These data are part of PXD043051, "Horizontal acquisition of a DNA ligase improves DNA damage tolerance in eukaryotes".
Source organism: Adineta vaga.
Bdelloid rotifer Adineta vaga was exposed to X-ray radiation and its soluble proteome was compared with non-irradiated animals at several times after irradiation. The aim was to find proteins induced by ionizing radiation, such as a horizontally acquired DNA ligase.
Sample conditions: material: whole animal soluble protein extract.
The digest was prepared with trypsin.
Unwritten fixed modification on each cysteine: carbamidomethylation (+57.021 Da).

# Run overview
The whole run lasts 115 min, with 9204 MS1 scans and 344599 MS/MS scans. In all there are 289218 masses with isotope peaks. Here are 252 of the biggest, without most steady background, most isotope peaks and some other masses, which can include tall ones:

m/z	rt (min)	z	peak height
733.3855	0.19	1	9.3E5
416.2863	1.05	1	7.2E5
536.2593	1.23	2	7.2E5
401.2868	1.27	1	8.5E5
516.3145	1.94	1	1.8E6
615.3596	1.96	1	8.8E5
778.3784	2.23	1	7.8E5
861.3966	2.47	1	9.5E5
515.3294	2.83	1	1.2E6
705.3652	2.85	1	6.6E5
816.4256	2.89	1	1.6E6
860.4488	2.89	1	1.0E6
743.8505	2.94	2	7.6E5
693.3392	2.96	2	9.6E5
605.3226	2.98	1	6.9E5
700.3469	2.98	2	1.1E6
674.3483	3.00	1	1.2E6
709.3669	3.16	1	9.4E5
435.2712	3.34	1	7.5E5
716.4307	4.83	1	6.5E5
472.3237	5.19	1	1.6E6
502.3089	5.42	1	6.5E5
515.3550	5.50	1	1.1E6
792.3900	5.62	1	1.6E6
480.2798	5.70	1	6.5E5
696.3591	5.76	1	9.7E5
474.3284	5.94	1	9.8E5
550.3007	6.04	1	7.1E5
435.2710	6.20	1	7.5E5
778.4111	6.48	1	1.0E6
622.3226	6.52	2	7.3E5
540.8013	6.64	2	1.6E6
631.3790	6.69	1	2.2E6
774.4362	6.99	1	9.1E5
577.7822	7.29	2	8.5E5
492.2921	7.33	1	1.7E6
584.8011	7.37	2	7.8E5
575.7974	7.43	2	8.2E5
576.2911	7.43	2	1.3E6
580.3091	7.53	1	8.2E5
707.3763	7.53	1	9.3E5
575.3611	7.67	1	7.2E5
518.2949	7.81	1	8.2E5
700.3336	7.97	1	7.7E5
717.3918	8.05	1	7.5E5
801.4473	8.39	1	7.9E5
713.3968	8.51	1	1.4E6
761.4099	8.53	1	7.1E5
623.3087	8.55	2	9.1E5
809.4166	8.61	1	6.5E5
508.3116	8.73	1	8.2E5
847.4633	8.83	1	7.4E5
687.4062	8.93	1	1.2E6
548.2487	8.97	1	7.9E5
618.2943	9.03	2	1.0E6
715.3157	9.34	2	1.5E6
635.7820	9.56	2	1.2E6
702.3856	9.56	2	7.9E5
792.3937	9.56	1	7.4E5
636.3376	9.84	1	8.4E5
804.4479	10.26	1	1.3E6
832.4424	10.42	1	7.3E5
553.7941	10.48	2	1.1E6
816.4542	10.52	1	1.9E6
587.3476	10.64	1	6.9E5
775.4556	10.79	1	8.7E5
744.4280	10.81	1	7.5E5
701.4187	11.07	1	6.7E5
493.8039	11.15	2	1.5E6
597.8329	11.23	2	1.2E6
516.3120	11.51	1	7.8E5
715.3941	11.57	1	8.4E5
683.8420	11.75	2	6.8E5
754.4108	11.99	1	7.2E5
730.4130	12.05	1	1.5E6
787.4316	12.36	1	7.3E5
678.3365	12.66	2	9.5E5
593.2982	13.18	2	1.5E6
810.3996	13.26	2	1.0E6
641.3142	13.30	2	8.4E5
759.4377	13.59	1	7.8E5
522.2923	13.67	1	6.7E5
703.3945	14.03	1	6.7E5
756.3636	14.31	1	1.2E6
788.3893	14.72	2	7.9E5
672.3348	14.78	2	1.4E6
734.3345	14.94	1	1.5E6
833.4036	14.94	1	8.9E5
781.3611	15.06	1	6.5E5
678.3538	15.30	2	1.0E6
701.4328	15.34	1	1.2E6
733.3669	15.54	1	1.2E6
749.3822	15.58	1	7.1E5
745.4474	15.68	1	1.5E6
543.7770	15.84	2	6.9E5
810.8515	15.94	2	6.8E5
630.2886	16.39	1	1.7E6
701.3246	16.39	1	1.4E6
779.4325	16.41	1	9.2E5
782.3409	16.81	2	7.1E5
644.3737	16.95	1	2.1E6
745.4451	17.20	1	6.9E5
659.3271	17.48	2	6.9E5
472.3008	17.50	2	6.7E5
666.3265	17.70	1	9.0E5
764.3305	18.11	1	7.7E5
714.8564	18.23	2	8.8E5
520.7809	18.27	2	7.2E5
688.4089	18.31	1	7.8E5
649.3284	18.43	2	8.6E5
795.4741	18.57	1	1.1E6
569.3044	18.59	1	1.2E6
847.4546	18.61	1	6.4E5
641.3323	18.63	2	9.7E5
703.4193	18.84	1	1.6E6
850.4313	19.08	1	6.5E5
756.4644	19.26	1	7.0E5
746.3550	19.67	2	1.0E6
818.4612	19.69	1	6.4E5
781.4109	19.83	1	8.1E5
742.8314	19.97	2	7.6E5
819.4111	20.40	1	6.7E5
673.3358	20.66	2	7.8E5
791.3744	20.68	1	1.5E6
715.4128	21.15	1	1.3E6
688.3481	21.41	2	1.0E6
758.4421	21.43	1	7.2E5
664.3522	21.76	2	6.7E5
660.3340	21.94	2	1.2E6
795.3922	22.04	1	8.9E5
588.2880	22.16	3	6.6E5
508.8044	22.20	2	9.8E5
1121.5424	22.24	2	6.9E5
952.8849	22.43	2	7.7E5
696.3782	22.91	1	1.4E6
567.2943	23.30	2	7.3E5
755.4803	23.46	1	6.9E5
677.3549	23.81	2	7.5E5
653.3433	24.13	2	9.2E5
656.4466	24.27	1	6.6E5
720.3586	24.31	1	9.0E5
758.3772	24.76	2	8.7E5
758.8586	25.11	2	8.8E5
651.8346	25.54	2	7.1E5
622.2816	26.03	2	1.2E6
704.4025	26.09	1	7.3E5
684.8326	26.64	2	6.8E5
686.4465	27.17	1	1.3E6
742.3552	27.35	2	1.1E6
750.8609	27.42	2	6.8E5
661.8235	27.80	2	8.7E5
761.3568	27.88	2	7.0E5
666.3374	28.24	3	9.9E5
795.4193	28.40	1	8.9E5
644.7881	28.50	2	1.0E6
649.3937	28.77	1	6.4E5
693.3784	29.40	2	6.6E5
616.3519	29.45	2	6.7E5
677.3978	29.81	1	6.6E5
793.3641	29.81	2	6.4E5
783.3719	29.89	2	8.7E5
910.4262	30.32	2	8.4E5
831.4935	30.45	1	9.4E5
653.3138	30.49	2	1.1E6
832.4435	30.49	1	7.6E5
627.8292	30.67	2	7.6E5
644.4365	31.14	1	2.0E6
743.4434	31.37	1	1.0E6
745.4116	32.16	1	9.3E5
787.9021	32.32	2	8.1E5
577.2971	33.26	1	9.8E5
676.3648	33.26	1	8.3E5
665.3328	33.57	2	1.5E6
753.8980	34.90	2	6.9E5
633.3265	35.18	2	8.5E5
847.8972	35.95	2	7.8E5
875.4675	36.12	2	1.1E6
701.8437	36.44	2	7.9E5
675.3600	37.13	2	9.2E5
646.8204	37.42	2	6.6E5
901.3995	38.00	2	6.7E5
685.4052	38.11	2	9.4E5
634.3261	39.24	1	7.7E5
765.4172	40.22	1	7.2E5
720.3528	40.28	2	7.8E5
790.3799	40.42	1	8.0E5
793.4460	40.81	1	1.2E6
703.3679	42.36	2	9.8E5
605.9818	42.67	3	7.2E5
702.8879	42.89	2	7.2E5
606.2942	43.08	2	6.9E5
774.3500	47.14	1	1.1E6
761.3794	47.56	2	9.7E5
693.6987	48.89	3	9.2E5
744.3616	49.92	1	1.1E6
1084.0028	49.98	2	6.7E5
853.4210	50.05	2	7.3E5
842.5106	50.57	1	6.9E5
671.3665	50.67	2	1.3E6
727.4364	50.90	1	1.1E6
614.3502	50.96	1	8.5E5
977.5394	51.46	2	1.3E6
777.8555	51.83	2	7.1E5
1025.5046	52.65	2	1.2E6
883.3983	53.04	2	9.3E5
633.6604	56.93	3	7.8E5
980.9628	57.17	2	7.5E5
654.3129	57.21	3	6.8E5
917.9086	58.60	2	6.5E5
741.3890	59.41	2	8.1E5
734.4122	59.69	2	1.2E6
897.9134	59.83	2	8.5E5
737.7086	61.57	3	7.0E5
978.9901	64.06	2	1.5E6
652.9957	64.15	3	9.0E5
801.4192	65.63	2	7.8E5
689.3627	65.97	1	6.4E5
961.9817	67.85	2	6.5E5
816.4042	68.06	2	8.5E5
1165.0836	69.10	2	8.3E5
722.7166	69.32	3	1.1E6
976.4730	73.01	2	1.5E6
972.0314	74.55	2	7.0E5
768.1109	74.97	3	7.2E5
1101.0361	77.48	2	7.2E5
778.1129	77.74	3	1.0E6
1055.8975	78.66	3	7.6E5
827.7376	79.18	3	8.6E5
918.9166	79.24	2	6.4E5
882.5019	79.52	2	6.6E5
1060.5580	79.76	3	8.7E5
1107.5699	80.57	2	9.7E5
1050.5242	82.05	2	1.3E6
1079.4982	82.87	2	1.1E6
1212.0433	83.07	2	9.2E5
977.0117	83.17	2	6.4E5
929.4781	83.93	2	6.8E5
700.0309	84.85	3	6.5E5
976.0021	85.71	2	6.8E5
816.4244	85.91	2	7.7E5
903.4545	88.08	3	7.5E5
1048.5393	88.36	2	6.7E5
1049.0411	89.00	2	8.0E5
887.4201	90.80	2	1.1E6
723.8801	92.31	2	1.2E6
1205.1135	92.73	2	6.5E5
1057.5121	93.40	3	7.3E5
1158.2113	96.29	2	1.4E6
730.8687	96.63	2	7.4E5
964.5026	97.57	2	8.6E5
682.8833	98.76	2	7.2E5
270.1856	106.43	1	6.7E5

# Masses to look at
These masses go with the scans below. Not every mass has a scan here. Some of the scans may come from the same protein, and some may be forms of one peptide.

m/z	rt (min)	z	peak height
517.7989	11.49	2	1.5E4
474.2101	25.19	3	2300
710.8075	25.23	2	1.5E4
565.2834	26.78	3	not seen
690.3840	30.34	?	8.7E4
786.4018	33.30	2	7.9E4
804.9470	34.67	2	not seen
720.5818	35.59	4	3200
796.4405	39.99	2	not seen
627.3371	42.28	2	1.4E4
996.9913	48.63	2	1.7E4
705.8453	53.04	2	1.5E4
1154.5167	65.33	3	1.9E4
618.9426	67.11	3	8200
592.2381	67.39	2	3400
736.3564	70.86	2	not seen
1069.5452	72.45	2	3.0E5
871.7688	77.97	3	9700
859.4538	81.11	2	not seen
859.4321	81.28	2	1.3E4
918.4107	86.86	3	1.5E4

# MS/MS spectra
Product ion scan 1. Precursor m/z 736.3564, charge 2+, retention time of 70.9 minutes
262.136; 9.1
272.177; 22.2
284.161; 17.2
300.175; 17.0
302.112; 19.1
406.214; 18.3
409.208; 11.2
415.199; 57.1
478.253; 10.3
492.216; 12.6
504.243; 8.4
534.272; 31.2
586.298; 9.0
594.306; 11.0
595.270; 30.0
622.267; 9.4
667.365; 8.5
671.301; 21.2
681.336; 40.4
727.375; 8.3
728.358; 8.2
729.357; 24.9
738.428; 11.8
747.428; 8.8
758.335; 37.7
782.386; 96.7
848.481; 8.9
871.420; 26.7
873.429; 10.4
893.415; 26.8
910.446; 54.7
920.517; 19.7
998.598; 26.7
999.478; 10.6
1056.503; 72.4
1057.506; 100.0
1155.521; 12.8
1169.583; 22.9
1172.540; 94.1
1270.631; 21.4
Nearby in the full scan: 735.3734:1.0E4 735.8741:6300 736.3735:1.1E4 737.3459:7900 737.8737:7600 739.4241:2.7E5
Peptide matches:
1) LWDFQTFQCVK: 99%
Protein: Lissencephaly-1 homolog (EDS130_LOCUS5900, A0A813S8A2, Adineta ricciae)
Annotation: 1057.506 is y8 | 782.386 is y6 | 1172.540 is y9 | 415.199 is b3 | 910.446 is y7 | 681.336 is y5 | 534.272 is y4 | 893.415 is y7-NH3 | 272.177 is a2 | 671.301 is y10-NH3²⁺ | 302.112 is int. WD | 406.214 is y3 | 300.175 is b2 | 1155.521 is y9-NH3

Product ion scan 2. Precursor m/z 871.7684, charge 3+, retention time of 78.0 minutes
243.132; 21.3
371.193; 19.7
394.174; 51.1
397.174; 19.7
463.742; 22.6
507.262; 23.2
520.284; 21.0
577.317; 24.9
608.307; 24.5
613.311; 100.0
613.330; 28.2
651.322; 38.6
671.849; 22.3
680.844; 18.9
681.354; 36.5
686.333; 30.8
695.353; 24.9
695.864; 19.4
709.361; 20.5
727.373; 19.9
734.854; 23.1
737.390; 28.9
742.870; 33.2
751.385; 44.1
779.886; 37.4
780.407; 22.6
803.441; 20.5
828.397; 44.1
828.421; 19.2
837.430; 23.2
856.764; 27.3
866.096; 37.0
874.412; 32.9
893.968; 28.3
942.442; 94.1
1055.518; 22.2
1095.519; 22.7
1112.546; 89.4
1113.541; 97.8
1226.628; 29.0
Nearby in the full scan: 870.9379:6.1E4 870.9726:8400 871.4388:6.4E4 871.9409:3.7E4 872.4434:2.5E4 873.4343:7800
Peptide matches:
1) QKNELNQAIADYLVTNGYTVACK: 90%
Protein: a variant or close relative of Lissencephaly-1 homolog (EDS130_LOCUS5900, A0A813S8A2, Adineta ricciae)
Annotation: 613.311 is b11²⁺ | 1113.541 is y20-NH3²⁺ | 1112.546 is y10 | 751.385 is b13²⁺ | 866.096 is precursor-NH3³⁺ | 742.870 is b13-NH3²⁺ | 686.333 is b12-NH3²⁺ | 613.330 is b5 | 1095.519 is y10-NH3 | 463.742 is b8²⁺ | 243.132 is int. EL | 520.284 is b9²⁺ | 709.361 is b6-H2O | 727.373 is b6 | 371.193 is int. AIAD

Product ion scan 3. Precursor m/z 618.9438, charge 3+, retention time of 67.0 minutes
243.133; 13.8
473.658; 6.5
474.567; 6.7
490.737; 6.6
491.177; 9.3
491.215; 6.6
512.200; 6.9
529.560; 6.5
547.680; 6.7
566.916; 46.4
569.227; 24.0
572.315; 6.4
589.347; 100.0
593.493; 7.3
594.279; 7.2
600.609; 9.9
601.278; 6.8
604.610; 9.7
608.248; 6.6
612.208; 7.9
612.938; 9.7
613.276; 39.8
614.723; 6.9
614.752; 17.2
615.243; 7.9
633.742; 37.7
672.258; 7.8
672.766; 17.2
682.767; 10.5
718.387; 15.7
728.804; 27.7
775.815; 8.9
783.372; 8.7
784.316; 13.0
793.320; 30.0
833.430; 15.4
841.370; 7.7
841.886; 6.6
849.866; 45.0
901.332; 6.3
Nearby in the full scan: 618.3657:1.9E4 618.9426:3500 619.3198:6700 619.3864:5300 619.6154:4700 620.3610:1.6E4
Peptide matches:
1) GVIEM(ox)DCDDNTPIFGR: 60%
Protein: Alpha-2-macroglobulin domain-containing protein (JYZ213_LOCUS30189, A0A815AWA3, Adineta steineri), if the peptide is right
Annotation: 589.347 is y5 | 849.866 is y14²⁺ | 793.320 is y13²⁺ | 728.804 is y12²⁺ | 784.316 is y13-H2O²⁺ | 612.938 is precursor-H2O³⁺ | 572.315 is y5-NH3

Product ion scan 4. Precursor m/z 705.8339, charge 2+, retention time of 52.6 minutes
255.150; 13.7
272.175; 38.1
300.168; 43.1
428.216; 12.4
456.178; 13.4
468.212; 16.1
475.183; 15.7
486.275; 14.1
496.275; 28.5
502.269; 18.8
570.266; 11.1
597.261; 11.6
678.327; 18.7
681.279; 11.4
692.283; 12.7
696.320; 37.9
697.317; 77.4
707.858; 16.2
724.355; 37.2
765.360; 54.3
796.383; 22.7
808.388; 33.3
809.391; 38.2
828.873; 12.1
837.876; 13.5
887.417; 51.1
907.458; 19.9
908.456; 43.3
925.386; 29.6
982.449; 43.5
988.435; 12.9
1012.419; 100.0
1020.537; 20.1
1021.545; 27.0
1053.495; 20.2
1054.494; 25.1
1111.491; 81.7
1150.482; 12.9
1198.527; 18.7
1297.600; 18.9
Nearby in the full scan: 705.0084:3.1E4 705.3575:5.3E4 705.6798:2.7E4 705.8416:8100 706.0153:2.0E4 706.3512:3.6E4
Peptide matches:
1) WLVSCSADMSVR: 90%
Protein: Lissencephaly-1 homolog (EDS130_LOCUS5900, A0A813S8A2, Adineta ricciae)
Annotation: 1012.419 is y9 | 1111.491 is y10 | 697.317 is precursor-NH3²⁺ | 765.360 is y7 | 300.168 is b2 | 272.175 is a2 | 925.386 is y8 | 678.327 is y6 | 486.275 is b4
Likely interfering peptide: TGMVLVCGEITTK [z=2] - 502.269 is b5 | 808.388 is y7 | 907.458 is y8 | 1020.537 is y9

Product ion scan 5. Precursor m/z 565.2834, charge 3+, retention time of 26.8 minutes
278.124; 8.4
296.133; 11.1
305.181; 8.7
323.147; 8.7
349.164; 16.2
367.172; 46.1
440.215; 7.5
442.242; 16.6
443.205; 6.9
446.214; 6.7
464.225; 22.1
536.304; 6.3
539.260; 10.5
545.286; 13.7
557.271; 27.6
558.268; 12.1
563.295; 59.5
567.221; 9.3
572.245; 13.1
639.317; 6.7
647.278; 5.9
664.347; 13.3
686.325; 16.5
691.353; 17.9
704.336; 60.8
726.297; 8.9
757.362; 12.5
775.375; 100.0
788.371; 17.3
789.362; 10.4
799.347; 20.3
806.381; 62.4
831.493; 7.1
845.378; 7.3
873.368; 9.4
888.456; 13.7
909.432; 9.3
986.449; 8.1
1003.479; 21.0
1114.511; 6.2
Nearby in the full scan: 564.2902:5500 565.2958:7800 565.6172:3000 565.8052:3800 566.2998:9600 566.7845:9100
Peptide matches:
1) GHTAPVQDIAFDHTGK: 95%
Protein: Lissencephaly-1 homolog (EDS130_LOCUS5900, A0A813S8A2, Adineta ricciae)
Annotation: 775.375 is y7 | 806.381 is b8 | 704.336 is y6 | 563.295 is b6 | 367.172 is b4 | 557.271 is y5 | 464.225 is b5 | 1003.479 is y9 | 691.353 is b7 | 788.371 is b8-H2O | 442.242 is y4 | 686.325 is y6-H2O | 349.164 is b4-H2O | 545.286 is b6-H2O | 888.456 is y8 | 757.362 is y7-H2O | 296.133 is b3 | 539.260 is y5-H2O | 789.362 is b8-NH3 | 305.181 is y3 | 278.124 is b3-H2O | 986.449 is y9-NH3 | 440.215 is int. PVQD | 446.214 is b5-H2O | 1114.511 is y10-NH3

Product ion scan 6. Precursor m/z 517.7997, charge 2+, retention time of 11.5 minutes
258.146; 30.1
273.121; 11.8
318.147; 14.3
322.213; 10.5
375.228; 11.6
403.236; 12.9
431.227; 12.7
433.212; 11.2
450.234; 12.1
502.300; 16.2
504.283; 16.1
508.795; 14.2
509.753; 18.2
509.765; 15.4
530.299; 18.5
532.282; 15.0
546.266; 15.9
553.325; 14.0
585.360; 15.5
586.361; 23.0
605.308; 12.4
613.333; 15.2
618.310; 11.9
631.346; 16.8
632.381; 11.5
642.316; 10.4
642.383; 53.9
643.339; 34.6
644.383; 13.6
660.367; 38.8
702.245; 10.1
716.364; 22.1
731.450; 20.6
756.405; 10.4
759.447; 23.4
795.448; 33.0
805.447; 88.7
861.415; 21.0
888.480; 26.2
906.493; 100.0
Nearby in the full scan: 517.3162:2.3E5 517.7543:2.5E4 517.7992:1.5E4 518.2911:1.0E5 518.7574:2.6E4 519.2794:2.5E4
Peptide matches:
1) KTYGPIVEK: 99%
Protein: Alpha-2-macroglobulin domain-containing protein (JYZ213_LOCUS30189, A0A815AWA3, Adineta steineri)
Annotation: 906.493 is y8 | 805.447 is y7 | 642.383 is y6 | 660.367 is b6 | 643.339 is b6-NH3 | 258.146 is y2-H2O | 888.480 is b8 | 759.447 is b7 | 731.450 is a7 | 585.360 is y5 | 318.147 is int. YGP | 508.795 is precursor-H2O²⁺ | 431.227 is int. YGPI | 450.234 is b4 | 375.228 is y3 | 632.381 is a6 | 433.212 is b4-NH3

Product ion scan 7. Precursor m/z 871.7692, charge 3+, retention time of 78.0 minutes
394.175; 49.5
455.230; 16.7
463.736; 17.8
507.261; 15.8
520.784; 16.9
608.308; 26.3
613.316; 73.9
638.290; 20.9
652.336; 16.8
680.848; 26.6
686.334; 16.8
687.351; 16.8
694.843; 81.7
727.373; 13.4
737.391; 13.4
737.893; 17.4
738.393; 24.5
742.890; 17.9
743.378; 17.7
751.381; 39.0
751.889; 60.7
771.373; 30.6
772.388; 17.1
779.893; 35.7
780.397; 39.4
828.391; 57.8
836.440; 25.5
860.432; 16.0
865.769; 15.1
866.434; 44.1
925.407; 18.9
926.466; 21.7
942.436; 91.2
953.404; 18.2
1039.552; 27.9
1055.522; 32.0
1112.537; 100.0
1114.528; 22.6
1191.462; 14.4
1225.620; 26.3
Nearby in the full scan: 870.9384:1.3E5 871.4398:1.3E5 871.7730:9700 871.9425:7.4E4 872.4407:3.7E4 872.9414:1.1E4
The same precursor as scan 2 and at about the same time. Recurring here: scan 2's b6, b8²⁺, b11²⁺, b13²⁺ and y10.
Peptide matches:
1) QKNELNQAIADYLVTNGYTVACK: 90%
Protein: a variant or close relative of Lissencephaly-1 homolog (EDS130_LOCUS5900, A0A813S8A2, Adineta ricciae)
Annotation: 1112.537 is y10 | 694.843 is b12²⁺ | 613.316 is b11²⁺ | 751.889 is b13²⁺ iso1 | 751.381 is b13²⁺ | 1039.552 is b9 | 1225.620 is b11 | 926.466 is b8 | 463.736 is b8²⁺ | 686.334 is b12-NH3²⁺ | 455.230 is b8-NH3²⁺ | 865.769 is precursor-H2O³⁺ | 727.373 is b6

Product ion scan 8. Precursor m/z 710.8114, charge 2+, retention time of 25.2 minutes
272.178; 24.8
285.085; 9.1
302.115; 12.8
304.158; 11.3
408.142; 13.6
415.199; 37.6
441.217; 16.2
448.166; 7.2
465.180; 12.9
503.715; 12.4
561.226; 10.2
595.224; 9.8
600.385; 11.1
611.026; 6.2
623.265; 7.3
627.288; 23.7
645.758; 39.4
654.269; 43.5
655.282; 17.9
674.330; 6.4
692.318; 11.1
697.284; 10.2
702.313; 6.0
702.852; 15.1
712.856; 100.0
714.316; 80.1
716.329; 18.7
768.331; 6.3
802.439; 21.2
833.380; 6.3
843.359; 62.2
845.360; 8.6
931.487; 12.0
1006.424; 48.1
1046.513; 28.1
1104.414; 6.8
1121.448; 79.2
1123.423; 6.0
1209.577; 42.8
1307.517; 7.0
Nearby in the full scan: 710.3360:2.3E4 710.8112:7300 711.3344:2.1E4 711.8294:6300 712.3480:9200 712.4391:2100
Peptide matches:
1) IWDYESGEHER: 99%
Protein: Lissencephaly-1 homolog (EDS130_LOCUS5900, A0A813S8A2, Adineta ricciae)
Annotation: 714.316 is y6 | 1121.448 is y9 | 843.359 is y7 | 1006.424 is y8 | 654.269 is y10²⁺ | 645.758 is y10-NH3²⁺ | 415.199 is b3 | 272.178 is a2 | 627.288 is y5 | 441.217 is y3 | 408.142 is int. DYE | 465.180 is int. WDY | 302.115 is int. WD | 503.715 is y8²⁺ | 304.158 is y2 | 561.226 is y9²⁺ | 697.284 is y6-NH3 | 1307.517 is y10 | 1104.414 is y9-NH3

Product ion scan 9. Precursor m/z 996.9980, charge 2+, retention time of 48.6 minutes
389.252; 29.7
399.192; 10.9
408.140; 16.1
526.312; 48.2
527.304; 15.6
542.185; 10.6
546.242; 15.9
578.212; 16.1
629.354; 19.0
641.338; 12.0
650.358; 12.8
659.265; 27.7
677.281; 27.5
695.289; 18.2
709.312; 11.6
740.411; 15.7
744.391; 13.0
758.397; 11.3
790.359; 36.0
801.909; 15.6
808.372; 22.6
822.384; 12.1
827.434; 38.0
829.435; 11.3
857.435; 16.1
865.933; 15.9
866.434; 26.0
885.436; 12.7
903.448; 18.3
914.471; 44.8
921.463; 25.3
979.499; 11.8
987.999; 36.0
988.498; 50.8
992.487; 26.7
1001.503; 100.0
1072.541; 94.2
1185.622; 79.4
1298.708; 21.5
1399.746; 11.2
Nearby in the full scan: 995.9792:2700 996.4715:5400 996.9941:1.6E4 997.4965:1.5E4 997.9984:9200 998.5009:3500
Peptide matches:
1) VYEDSTLLASSSVDHTIR: 99%
Protein: Lissencephaly-1 homolog (EDS130_LOCUS5900, A0A813S8A2, Adineta ricciae)
Annotation: 1001.503 is y9 | 1072.541 is y10 | 1185.622 is y11 | 988.498 is precursor-H2O²⁺ iso1 | 526.312 is y4 | 914.471 is y8 | 827.434 is y7 | 790.359 is b7-H2O | 987.999 is precursor-H2O²⁺ | 389.252 is y3 | 677.281 is b6-H2O | 992.487 is b9 | 866.434 is y16²⁺ iso1 | 921.463 is b8 | 808.372 is b7 | 1298.708 is y12 | 903.448 is b8-H2O | 695.289 is b6 | 408.140 is int. YED | 865.933 is y16²⁺ | 740.411 is y6 | 641.338 is y5 | 1399.746 is y13

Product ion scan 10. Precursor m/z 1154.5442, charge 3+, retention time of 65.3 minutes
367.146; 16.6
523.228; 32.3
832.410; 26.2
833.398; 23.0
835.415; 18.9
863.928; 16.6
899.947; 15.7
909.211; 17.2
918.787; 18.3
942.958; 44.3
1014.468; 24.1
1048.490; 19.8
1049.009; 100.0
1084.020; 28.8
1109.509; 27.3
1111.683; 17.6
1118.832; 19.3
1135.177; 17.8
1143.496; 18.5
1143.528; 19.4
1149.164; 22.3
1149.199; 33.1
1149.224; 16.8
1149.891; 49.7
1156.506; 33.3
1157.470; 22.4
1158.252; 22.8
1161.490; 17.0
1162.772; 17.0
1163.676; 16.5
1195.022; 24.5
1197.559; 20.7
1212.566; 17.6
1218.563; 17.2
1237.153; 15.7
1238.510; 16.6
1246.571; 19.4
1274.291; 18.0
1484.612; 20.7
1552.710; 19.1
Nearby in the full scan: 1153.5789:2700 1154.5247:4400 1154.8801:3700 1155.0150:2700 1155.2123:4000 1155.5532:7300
Peptide matches:
1) GHDNVIECIAWAPDSAGSHILESVANGVTEGQK: 45%
Protein: Lissencephaly-1 homolog (EDS130_LOCUS5900, A0A813S8A2, Adineta ricciae), if the peptide is right
Annotation: 523.228 is b5 | 1084.020 is y22²⁺ | 1109.509 is b10 | 832.410 is y8

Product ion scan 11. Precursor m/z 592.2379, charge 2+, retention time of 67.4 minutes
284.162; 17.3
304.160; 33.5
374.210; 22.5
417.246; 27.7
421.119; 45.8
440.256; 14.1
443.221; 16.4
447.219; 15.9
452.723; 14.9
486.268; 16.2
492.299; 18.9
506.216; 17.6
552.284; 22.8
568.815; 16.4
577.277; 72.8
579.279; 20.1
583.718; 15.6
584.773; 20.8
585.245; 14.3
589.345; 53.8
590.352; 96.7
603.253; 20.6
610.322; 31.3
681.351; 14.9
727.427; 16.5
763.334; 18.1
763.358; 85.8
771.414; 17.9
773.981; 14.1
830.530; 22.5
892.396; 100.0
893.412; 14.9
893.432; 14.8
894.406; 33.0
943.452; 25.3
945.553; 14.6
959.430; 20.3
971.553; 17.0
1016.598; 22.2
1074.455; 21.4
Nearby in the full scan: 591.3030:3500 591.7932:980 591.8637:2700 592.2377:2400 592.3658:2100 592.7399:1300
Peptide matches:
1) CMEWCLER: 99%
Protein: Alpha-2-macroglobulin domain-containing protein (JYZ213_LOCUS30189, A0A815AWA3, Adineta steineri)
Annotation: 892.396 is y6 | 763.358 is y5 | 577.277 is y4 | 421.119 is b3 | 304.160 is y2 | 417.246 is y3 | 583.718 is precursor-NH3²⁺

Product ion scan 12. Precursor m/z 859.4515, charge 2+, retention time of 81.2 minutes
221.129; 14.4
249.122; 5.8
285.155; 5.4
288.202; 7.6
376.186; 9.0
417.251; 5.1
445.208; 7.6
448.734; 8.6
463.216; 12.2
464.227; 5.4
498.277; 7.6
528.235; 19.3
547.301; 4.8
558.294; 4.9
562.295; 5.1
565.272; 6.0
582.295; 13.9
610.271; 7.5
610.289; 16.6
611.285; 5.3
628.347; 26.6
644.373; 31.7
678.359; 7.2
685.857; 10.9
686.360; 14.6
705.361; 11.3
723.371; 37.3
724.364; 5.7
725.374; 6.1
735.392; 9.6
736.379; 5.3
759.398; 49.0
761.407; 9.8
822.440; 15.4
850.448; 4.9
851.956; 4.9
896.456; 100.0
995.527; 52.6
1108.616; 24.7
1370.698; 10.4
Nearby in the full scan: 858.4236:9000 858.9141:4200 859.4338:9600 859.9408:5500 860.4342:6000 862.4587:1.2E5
Peptide matches:
1) TFVDFLVHDNIELR: 99%
Protein: Proteasome activator complex subunit 4 (OXD698_LOCUS13263, A0A818VSE0, Adineta steineri)
Annotation: 896.456 is y7 | 995.527 is y8 | 759.398 is y6 | 723.371 is b6 | 644.373 is y5 | 628.347 is y10²⁺ | 1108.616 is y9 | 610.289 is b5 | 822.440 is b7 | 686.360 is y11²⁺ iso1 | 221.129 is a2 | 582.295 is a5 | 463.216 is b4 | 705.361 is b6-H2O | 685.857 is y11²⁺ | 1370.698 is y11 | 735.392 is y12²⁺ | 376.186 is int. DFL | 448.734 is y7²⁺ | 445.208 is b4-H2O | 288.202 is y2 | 498.277 is y8²⁺ | 249.122 is b2 | 417.251 is y3 | 850.448 is precursor-H2O²⁺

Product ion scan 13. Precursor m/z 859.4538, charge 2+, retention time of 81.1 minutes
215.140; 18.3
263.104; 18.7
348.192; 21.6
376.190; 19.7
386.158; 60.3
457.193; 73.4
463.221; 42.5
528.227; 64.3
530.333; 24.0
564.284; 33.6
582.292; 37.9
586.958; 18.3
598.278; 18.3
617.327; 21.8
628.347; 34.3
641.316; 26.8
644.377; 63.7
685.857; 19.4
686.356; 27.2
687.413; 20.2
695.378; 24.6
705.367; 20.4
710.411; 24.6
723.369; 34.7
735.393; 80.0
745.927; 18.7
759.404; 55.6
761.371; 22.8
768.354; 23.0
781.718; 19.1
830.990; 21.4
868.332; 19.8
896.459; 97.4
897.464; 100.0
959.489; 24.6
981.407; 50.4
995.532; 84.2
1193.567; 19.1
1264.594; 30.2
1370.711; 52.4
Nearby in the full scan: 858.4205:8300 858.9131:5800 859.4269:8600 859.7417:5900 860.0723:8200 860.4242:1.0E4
Same precursor as scan 12 and at about the same time. Recurring here: that scan's y5, y6, y7, y8, y10²⁺, y11, y11²⁺ and y12²⁺.
Peptide matches:
1) TFVDFLVHDNIELR: 99%
Protein: Proteasome activator complex subunit 4 (OXD698_LOCUS13263, A0A818VSE0, Adineta steineri)
Annotation: 897.464 is y7 iso1 | 896.459 is y7 | 995.532 is y8 | 735.393 is y12²⁺ | 644.377 is y5 | 759.404 is y6 | 1370.711 is y11 | 463.221 is b4 | 723.369 is b6 | 628.347 is y10²⁺ | 686.356 is y11²⁺ iso1 | 695.378 is a6 | 959.489 is b8 | 530.333 is y4 | 348.192 is b3 | 705.367 is b6-H2O | 376.190 is int. DFL | 685.857 is y11²⁺ | 263.104 is int. DF

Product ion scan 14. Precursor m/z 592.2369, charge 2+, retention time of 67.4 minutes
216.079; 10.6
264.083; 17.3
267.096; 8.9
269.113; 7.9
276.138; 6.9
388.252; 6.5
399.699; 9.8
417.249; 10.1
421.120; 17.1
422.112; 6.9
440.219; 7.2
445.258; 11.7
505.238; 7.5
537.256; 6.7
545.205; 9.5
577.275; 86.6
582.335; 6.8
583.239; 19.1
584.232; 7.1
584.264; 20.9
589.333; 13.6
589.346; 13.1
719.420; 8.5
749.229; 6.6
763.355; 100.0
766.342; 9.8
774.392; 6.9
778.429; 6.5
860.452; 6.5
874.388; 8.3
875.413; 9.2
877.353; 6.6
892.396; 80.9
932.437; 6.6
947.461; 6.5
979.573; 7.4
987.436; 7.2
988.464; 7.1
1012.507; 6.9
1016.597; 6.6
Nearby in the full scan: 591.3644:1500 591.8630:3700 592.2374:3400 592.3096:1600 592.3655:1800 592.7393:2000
The same precursor as scan 11 and at about the same time. Recurring here: scan 11's b3, y3, y4, y5 and y6.
Peptide matches:
1) CMEWCLER: 98%
Protein: Alpha-2-macroglobulin domain-containing protein (JYZ213_LOCUS30189, A0A815AWA3, Adineta steineri)
Annotation: 763.355 is y5 | 577.275 is y4 | 892.396 is y6 | 264.083 is a2 | 421.120 is b3 | 417.249 is y3 | 874.388 is y6-H2O

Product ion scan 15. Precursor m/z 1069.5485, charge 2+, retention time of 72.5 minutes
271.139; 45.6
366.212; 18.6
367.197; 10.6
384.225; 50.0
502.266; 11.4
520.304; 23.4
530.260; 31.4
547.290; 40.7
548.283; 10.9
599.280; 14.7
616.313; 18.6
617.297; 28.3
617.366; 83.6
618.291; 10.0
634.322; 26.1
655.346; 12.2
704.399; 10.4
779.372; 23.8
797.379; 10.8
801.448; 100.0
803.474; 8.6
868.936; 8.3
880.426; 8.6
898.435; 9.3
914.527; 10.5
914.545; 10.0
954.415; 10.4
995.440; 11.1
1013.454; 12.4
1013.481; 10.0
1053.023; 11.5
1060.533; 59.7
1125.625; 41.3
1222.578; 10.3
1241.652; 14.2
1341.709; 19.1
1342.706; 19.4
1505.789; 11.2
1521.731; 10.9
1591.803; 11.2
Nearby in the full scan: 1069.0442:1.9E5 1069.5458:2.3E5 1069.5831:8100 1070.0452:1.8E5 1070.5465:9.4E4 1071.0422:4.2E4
Peptide matches: unidentified

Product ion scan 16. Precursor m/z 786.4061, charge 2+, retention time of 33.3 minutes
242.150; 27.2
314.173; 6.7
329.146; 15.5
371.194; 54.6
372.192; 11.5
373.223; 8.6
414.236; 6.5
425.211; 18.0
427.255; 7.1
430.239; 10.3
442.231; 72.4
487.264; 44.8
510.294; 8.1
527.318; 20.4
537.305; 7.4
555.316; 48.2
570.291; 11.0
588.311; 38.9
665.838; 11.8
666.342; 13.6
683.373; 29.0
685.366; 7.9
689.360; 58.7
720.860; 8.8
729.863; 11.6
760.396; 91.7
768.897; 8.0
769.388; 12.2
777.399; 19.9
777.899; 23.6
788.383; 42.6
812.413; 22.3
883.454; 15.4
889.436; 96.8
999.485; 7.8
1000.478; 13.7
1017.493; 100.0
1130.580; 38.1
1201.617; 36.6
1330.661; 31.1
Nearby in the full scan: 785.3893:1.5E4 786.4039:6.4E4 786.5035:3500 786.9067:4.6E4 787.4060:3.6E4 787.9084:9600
Peptide matches:
1) LQEALQEATTGGPTR: 99%
Protein: a variant or close relative of Lissencephaly-1 homolog (EDS130_LOCUS5900, A0A813S8A2, Adineta ricciae)
Annotation: 1017.493 is y10 | 889.436 is y9 | 760.396 is y8 | 442.231 is b4 | 689.360 is y7 | 371.194 is b3 | 555.316 is b5 | 487.264 is y5 | 588.311 is y6 | 1130.580 is y11 | 1201.617 is y12 | 1330.661 is y13 | 683.373 is b6 | 242.150 is b2 | 777.899 is precursor-NH3²⁺ | 812.413 is b7 | 527.318 is a5 | 777.399 is precursor-H2O²⁺ | 329.146 is int. QEA | 883.454 is b8 | 1000.478 is y10-NH3 | 666.342 is b6-NH3 | 665.838 is y13²⁺ | 729.863 is y14²⁺ | 372.192 is y8-NH3²⁺ | 430.239 is y4 | 720.860 is y14-H2O²⁺ | 373.223 is y3 | 999.485 is y10-H2O | 537.305 is b5-H2O | 314.173 is int. EAL | 414.236 is a4

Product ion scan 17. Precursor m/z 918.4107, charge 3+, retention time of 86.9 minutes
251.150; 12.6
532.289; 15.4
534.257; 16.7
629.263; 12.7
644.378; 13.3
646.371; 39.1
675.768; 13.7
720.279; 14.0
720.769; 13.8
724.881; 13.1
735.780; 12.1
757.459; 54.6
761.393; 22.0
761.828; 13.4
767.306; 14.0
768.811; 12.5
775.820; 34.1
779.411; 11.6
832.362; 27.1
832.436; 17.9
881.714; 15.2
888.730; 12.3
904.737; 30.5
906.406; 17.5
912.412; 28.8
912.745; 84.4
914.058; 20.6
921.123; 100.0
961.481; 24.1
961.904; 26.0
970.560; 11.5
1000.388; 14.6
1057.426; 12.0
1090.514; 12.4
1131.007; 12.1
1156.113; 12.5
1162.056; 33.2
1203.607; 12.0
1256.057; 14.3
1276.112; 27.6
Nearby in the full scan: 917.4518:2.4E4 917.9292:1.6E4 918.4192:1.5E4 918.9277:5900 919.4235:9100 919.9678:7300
Peptide matches: unknown

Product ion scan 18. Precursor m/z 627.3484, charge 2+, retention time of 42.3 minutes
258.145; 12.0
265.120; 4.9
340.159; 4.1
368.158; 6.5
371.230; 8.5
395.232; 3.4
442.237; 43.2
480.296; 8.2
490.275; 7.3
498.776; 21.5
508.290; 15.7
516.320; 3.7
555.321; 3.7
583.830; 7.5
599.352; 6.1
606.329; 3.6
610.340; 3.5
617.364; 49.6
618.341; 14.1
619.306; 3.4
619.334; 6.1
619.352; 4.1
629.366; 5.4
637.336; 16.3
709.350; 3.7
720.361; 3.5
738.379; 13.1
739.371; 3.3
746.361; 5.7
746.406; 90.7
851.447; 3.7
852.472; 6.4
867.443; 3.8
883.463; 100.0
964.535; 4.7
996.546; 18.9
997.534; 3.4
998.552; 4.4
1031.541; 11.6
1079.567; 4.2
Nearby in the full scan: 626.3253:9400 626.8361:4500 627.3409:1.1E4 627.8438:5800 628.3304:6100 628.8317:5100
Peptide matches:
1) EKIHETLLS(fo)R: 90%
Protein: Alpha-2-macroglobulin domain-containing protein (JYZ213_LOCUS30189, A0A815AWA3, Adineta steineri)
Annotation: 883.463 is y7 | 746.406 is y6 | 617.364 is y5 | 442.237 is y7²⁺ | 498.776 is y8²⁺ | 996.546 is y8 | 637.336 is b5 | 508.290 is b4 | 618.341 is precursor-H2O²⁺ | 738.379 is b6 | 258.145 is b2 | 371.230 is b3 | 480.296 is a4 | 490.275 is b4-H2O | 368.158 is int. HET | 599.352 is y5-H2O | 964.535 is b8 | 1079.567 is b9 | 516.320 is y4 | 720.361 is b6-H2O

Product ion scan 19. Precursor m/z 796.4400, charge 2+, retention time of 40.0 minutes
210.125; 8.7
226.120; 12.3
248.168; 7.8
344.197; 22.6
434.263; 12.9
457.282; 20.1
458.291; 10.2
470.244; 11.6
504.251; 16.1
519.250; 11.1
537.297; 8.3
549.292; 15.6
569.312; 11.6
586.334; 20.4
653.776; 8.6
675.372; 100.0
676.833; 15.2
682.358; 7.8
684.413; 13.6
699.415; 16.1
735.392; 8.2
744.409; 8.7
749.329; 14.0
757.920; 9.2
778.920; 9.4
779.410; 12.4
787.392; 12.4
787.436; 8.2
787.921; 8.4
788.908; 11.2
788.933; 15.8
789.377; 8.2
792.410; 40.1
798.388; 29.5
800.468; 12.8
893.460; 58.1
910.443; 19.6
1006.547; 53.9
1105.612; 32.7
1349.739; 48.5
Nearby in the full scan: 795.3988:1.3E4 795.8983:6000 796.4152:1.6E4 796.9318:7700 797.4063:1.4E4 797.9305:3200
Peptide matches:
1) NKPFVITGSVDTSVK: 99%
Protein: a variant or close relative of Lissencephaly-1 homolog (EDS130_LOCUS5900, A0A813S8A2, Adineta ricciae)
Annotation: 675.372 is y13²⁺ | 893.460 is y9 | 1006.547 is y10 | 1349.739 is y13 | 792.410 is y8 | 1105.612 is y11 | 344.197 is int. PFV | 586.334 is b5 | 457.282 is int. PFVI | 699.415 is b6 | 549.292 is y5 | 434.263 is y4 | 800.468 is b7 | 226.120 is b2-NH3 | 470.244 is b4-NH3 | 569.312 is b5-NH3 | 787.921 is precursor-NH3²⁺ | 787.436 is precursor-H2O²⁺ | 735.392 is y7

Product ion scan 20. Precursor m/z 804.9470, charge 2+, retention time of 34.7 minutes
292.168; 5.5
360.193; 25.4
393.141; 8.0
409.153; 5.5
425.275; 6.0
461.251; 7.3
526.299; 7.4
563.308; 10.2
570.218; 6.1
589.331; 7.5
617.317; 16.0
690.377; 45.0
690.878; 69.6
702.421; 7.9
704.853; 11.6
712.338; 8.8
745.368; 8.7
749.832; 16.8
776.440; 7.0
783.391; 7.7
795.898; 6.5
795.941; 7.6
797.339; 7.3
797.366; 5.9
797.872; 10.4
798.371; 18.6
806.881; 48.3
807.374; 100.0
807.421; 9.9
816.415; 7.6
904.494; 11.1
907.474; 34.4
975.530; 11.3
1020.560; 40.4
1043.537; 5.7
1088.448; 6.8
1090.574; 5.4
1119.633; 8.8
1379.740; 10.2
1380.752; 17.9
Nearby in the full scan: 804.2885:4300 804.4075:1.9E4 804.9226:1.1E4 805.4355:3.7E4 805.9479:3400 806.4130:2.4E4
Peptide matches:
1) TKPYVITGSVDTTVK: 90%
Protein: Lissencephaly-1 homolog (EDS130_LOCUS5900, A0A813S8A2, Adineta ricciae)
Annotation: 690.878 is y13²⁺ iso1 | 690.377 is y13²⁺ | 1020.560 is y10 | 907.474 is y9 | 360.193 is int. PYV | 563.308 is y5 | 1379.740 is y13 | 1119.633 is y11 | 702.421 is b6 | 795.941 is precursor-H2O²⁺ | 589.331 is b5

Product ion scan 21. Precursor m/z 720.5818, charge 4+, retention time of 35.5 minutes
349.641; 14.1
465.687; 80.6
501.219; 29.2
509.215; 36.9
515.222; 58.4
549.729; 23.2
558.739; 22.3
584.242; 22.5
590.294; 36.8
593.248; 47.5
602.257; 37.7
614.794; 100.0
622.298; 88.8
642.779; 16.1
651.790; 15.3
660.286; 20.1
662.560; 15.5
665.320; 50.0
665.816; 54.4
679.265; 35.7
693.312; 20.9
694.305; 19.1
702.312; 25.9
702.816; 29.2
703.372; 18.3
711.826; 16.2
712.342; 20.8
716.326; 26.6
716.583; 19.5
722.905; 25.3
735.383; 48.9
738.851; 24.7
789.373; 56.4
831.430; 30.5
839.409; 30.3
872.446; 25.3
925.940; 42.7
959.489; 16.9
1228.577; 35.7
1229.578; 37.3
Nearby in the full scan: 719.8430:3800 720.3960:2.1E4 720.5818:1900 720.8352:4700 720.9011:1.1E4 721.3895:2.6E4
Peptide matches:
1) TMHGHDHNVSSVTFTPSGDHIISCSR: 99%
Protein: Lissencephaly-1 homolog (EDS130_LOCUS5900, A0A813S8A2, Adineta ricciae)
Annotation: 614.794 is y11²⁺ | 622.298 is y5 | 465.687 is b8²⁺ | 515.222 is b9²⁺ | 789.373 is y14²⁺ | 665.816 is y12²⁺ iso1 | 665.320 is y12²⁺ | 735.383 is y6 | 593.248 is b11-H2O²⁺ | 925.940 is y17²⁺ | 602.257 is b11²⁺ | 1229.578 is b23²⁺ | 509.215 is y4 | 679.265 is b6 | 1228.577 is y11 | 702.816 is b13²⁺ iso1 | 716.326 is precursor-NH3⁴⁺ | 702.312 is b13²⁺ | 872.446 is y7 | 738.851 is y13²⁺ | 549.729 is b10-H2O²⁺ | 558.739 is b10²⁺ | 693.312 is b13-H2O²⁺ | 716.583 is precursor-NH3⁴⁺ iso1 | 642.779 is b12-H2O²⁺ | 662.560 is y24⁴⁺ | 651.790 is b12²⁺

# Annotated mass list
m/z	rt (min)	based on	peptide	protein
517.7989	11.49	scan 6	KTYGPIVEK	Alpha-2-macroglobulin domain-containing protein (A0A815AWA3)
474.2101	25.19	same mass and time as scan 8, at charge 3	IWDYESGEHER	Lissencephaly-1 homolog (A0A813S8A2)
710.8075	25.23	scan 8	IWDYESGEHER	Lissencephaly-1 homolog (A0A813S8A2)
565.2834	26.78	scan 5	GHTAPVQDIAFDHTGK	Lissencephaly-1 homolog (A0A813S8A2)
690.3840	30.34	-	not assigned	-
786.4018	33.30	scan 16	LQEALQEATTGGPTR	a variant or close relative of Lissencephaly-1 homolog (A0A813S8A2)
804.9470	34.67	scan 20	TKPYVITGSVDTTVK	Lissencephaly-1 homolog (A0A813S8A2)
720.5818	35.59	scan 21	TMHGHDHNVSSVTFTPSGDHIISCSR	Lissencephaly-1 homolog (A0A813S8A2)
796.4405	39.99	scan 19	NKPFVITGSVDTSVK	a variant or close relative of Lissencephaly-1 homolog (A0A813S8A2)
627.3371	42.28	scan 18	EKIHETLLS(fo)R	Alpha-2-macroglobulin domain-containing protein (A0A815AWA3)
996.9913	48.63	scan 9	VYEDSTLLASSSVDHTIR	Lissencephaly-1 homolog (A0A813S8A2)
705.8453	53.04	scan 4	WLVSCSADMSVR	Lissencephaly-1 homolog (A0A813S8A2)
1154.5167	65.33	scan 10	GHDNVIECIAWAPDSAGSHILESVANGVTEGQK (only a guess)	Lissencephaly-1 homolog (A0A813S8A2), if the peptide is right
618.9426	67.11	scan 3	GVIEM(ox)DCDDNTPIFGR (uncertain)	Alpha-2-macroglobulin domain-containing protein (A0A815AWA3), if the peptide is right
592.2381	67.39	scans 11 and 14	CMEWCLER	Alpha-2-macroglobulin domain-containing protein (A0A815AWA3)
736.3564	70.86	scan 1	LWDFQTFQCVK	Lissencephaly-1 homolog (A0A813S8A2)
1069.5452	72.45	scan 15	not assigned	-
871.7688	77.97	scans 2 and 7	QKNELNQAIADYLVTNGYTVACK	a variant or close relative of Lissencephaly-1 homolog (A0A813S8A2)
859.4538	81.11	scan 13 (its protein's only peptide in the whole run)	TFVDFLVHDNIELR	Proteasome activator complex subunit 4 (A0A818VSE0) (rests on one peptide)
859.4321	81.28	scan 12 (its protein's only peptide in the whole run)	TFVDFLVHDNIELR	Proteasome activator complex subunit 4 (A0A818VSE0) (rests on one peptide)
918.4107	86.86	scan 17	not assigned	-

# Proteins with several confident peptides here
- Scans 1, 2, 4, 5, 7, 8, 9, 16, 19, 20 and 21: 10 peptides of Lissencephaly-1 homolog (EDS130_LOCUS5900, A0A813S8A2, Adineta ricciae) or of its close relatives. Scan 10 may belong here too.
- Scans 6, 11, 14 and 18: 3 peptides of Alpha-2-macroglobulin domain-containing protein (JYZ213_LOCUS30189, A0A815AWA3, Adineta steineri). These scans cover residues 1206-1214, 1449-1458 and 1715-1722 of its 1787 residues. Scan 3 may belong here too.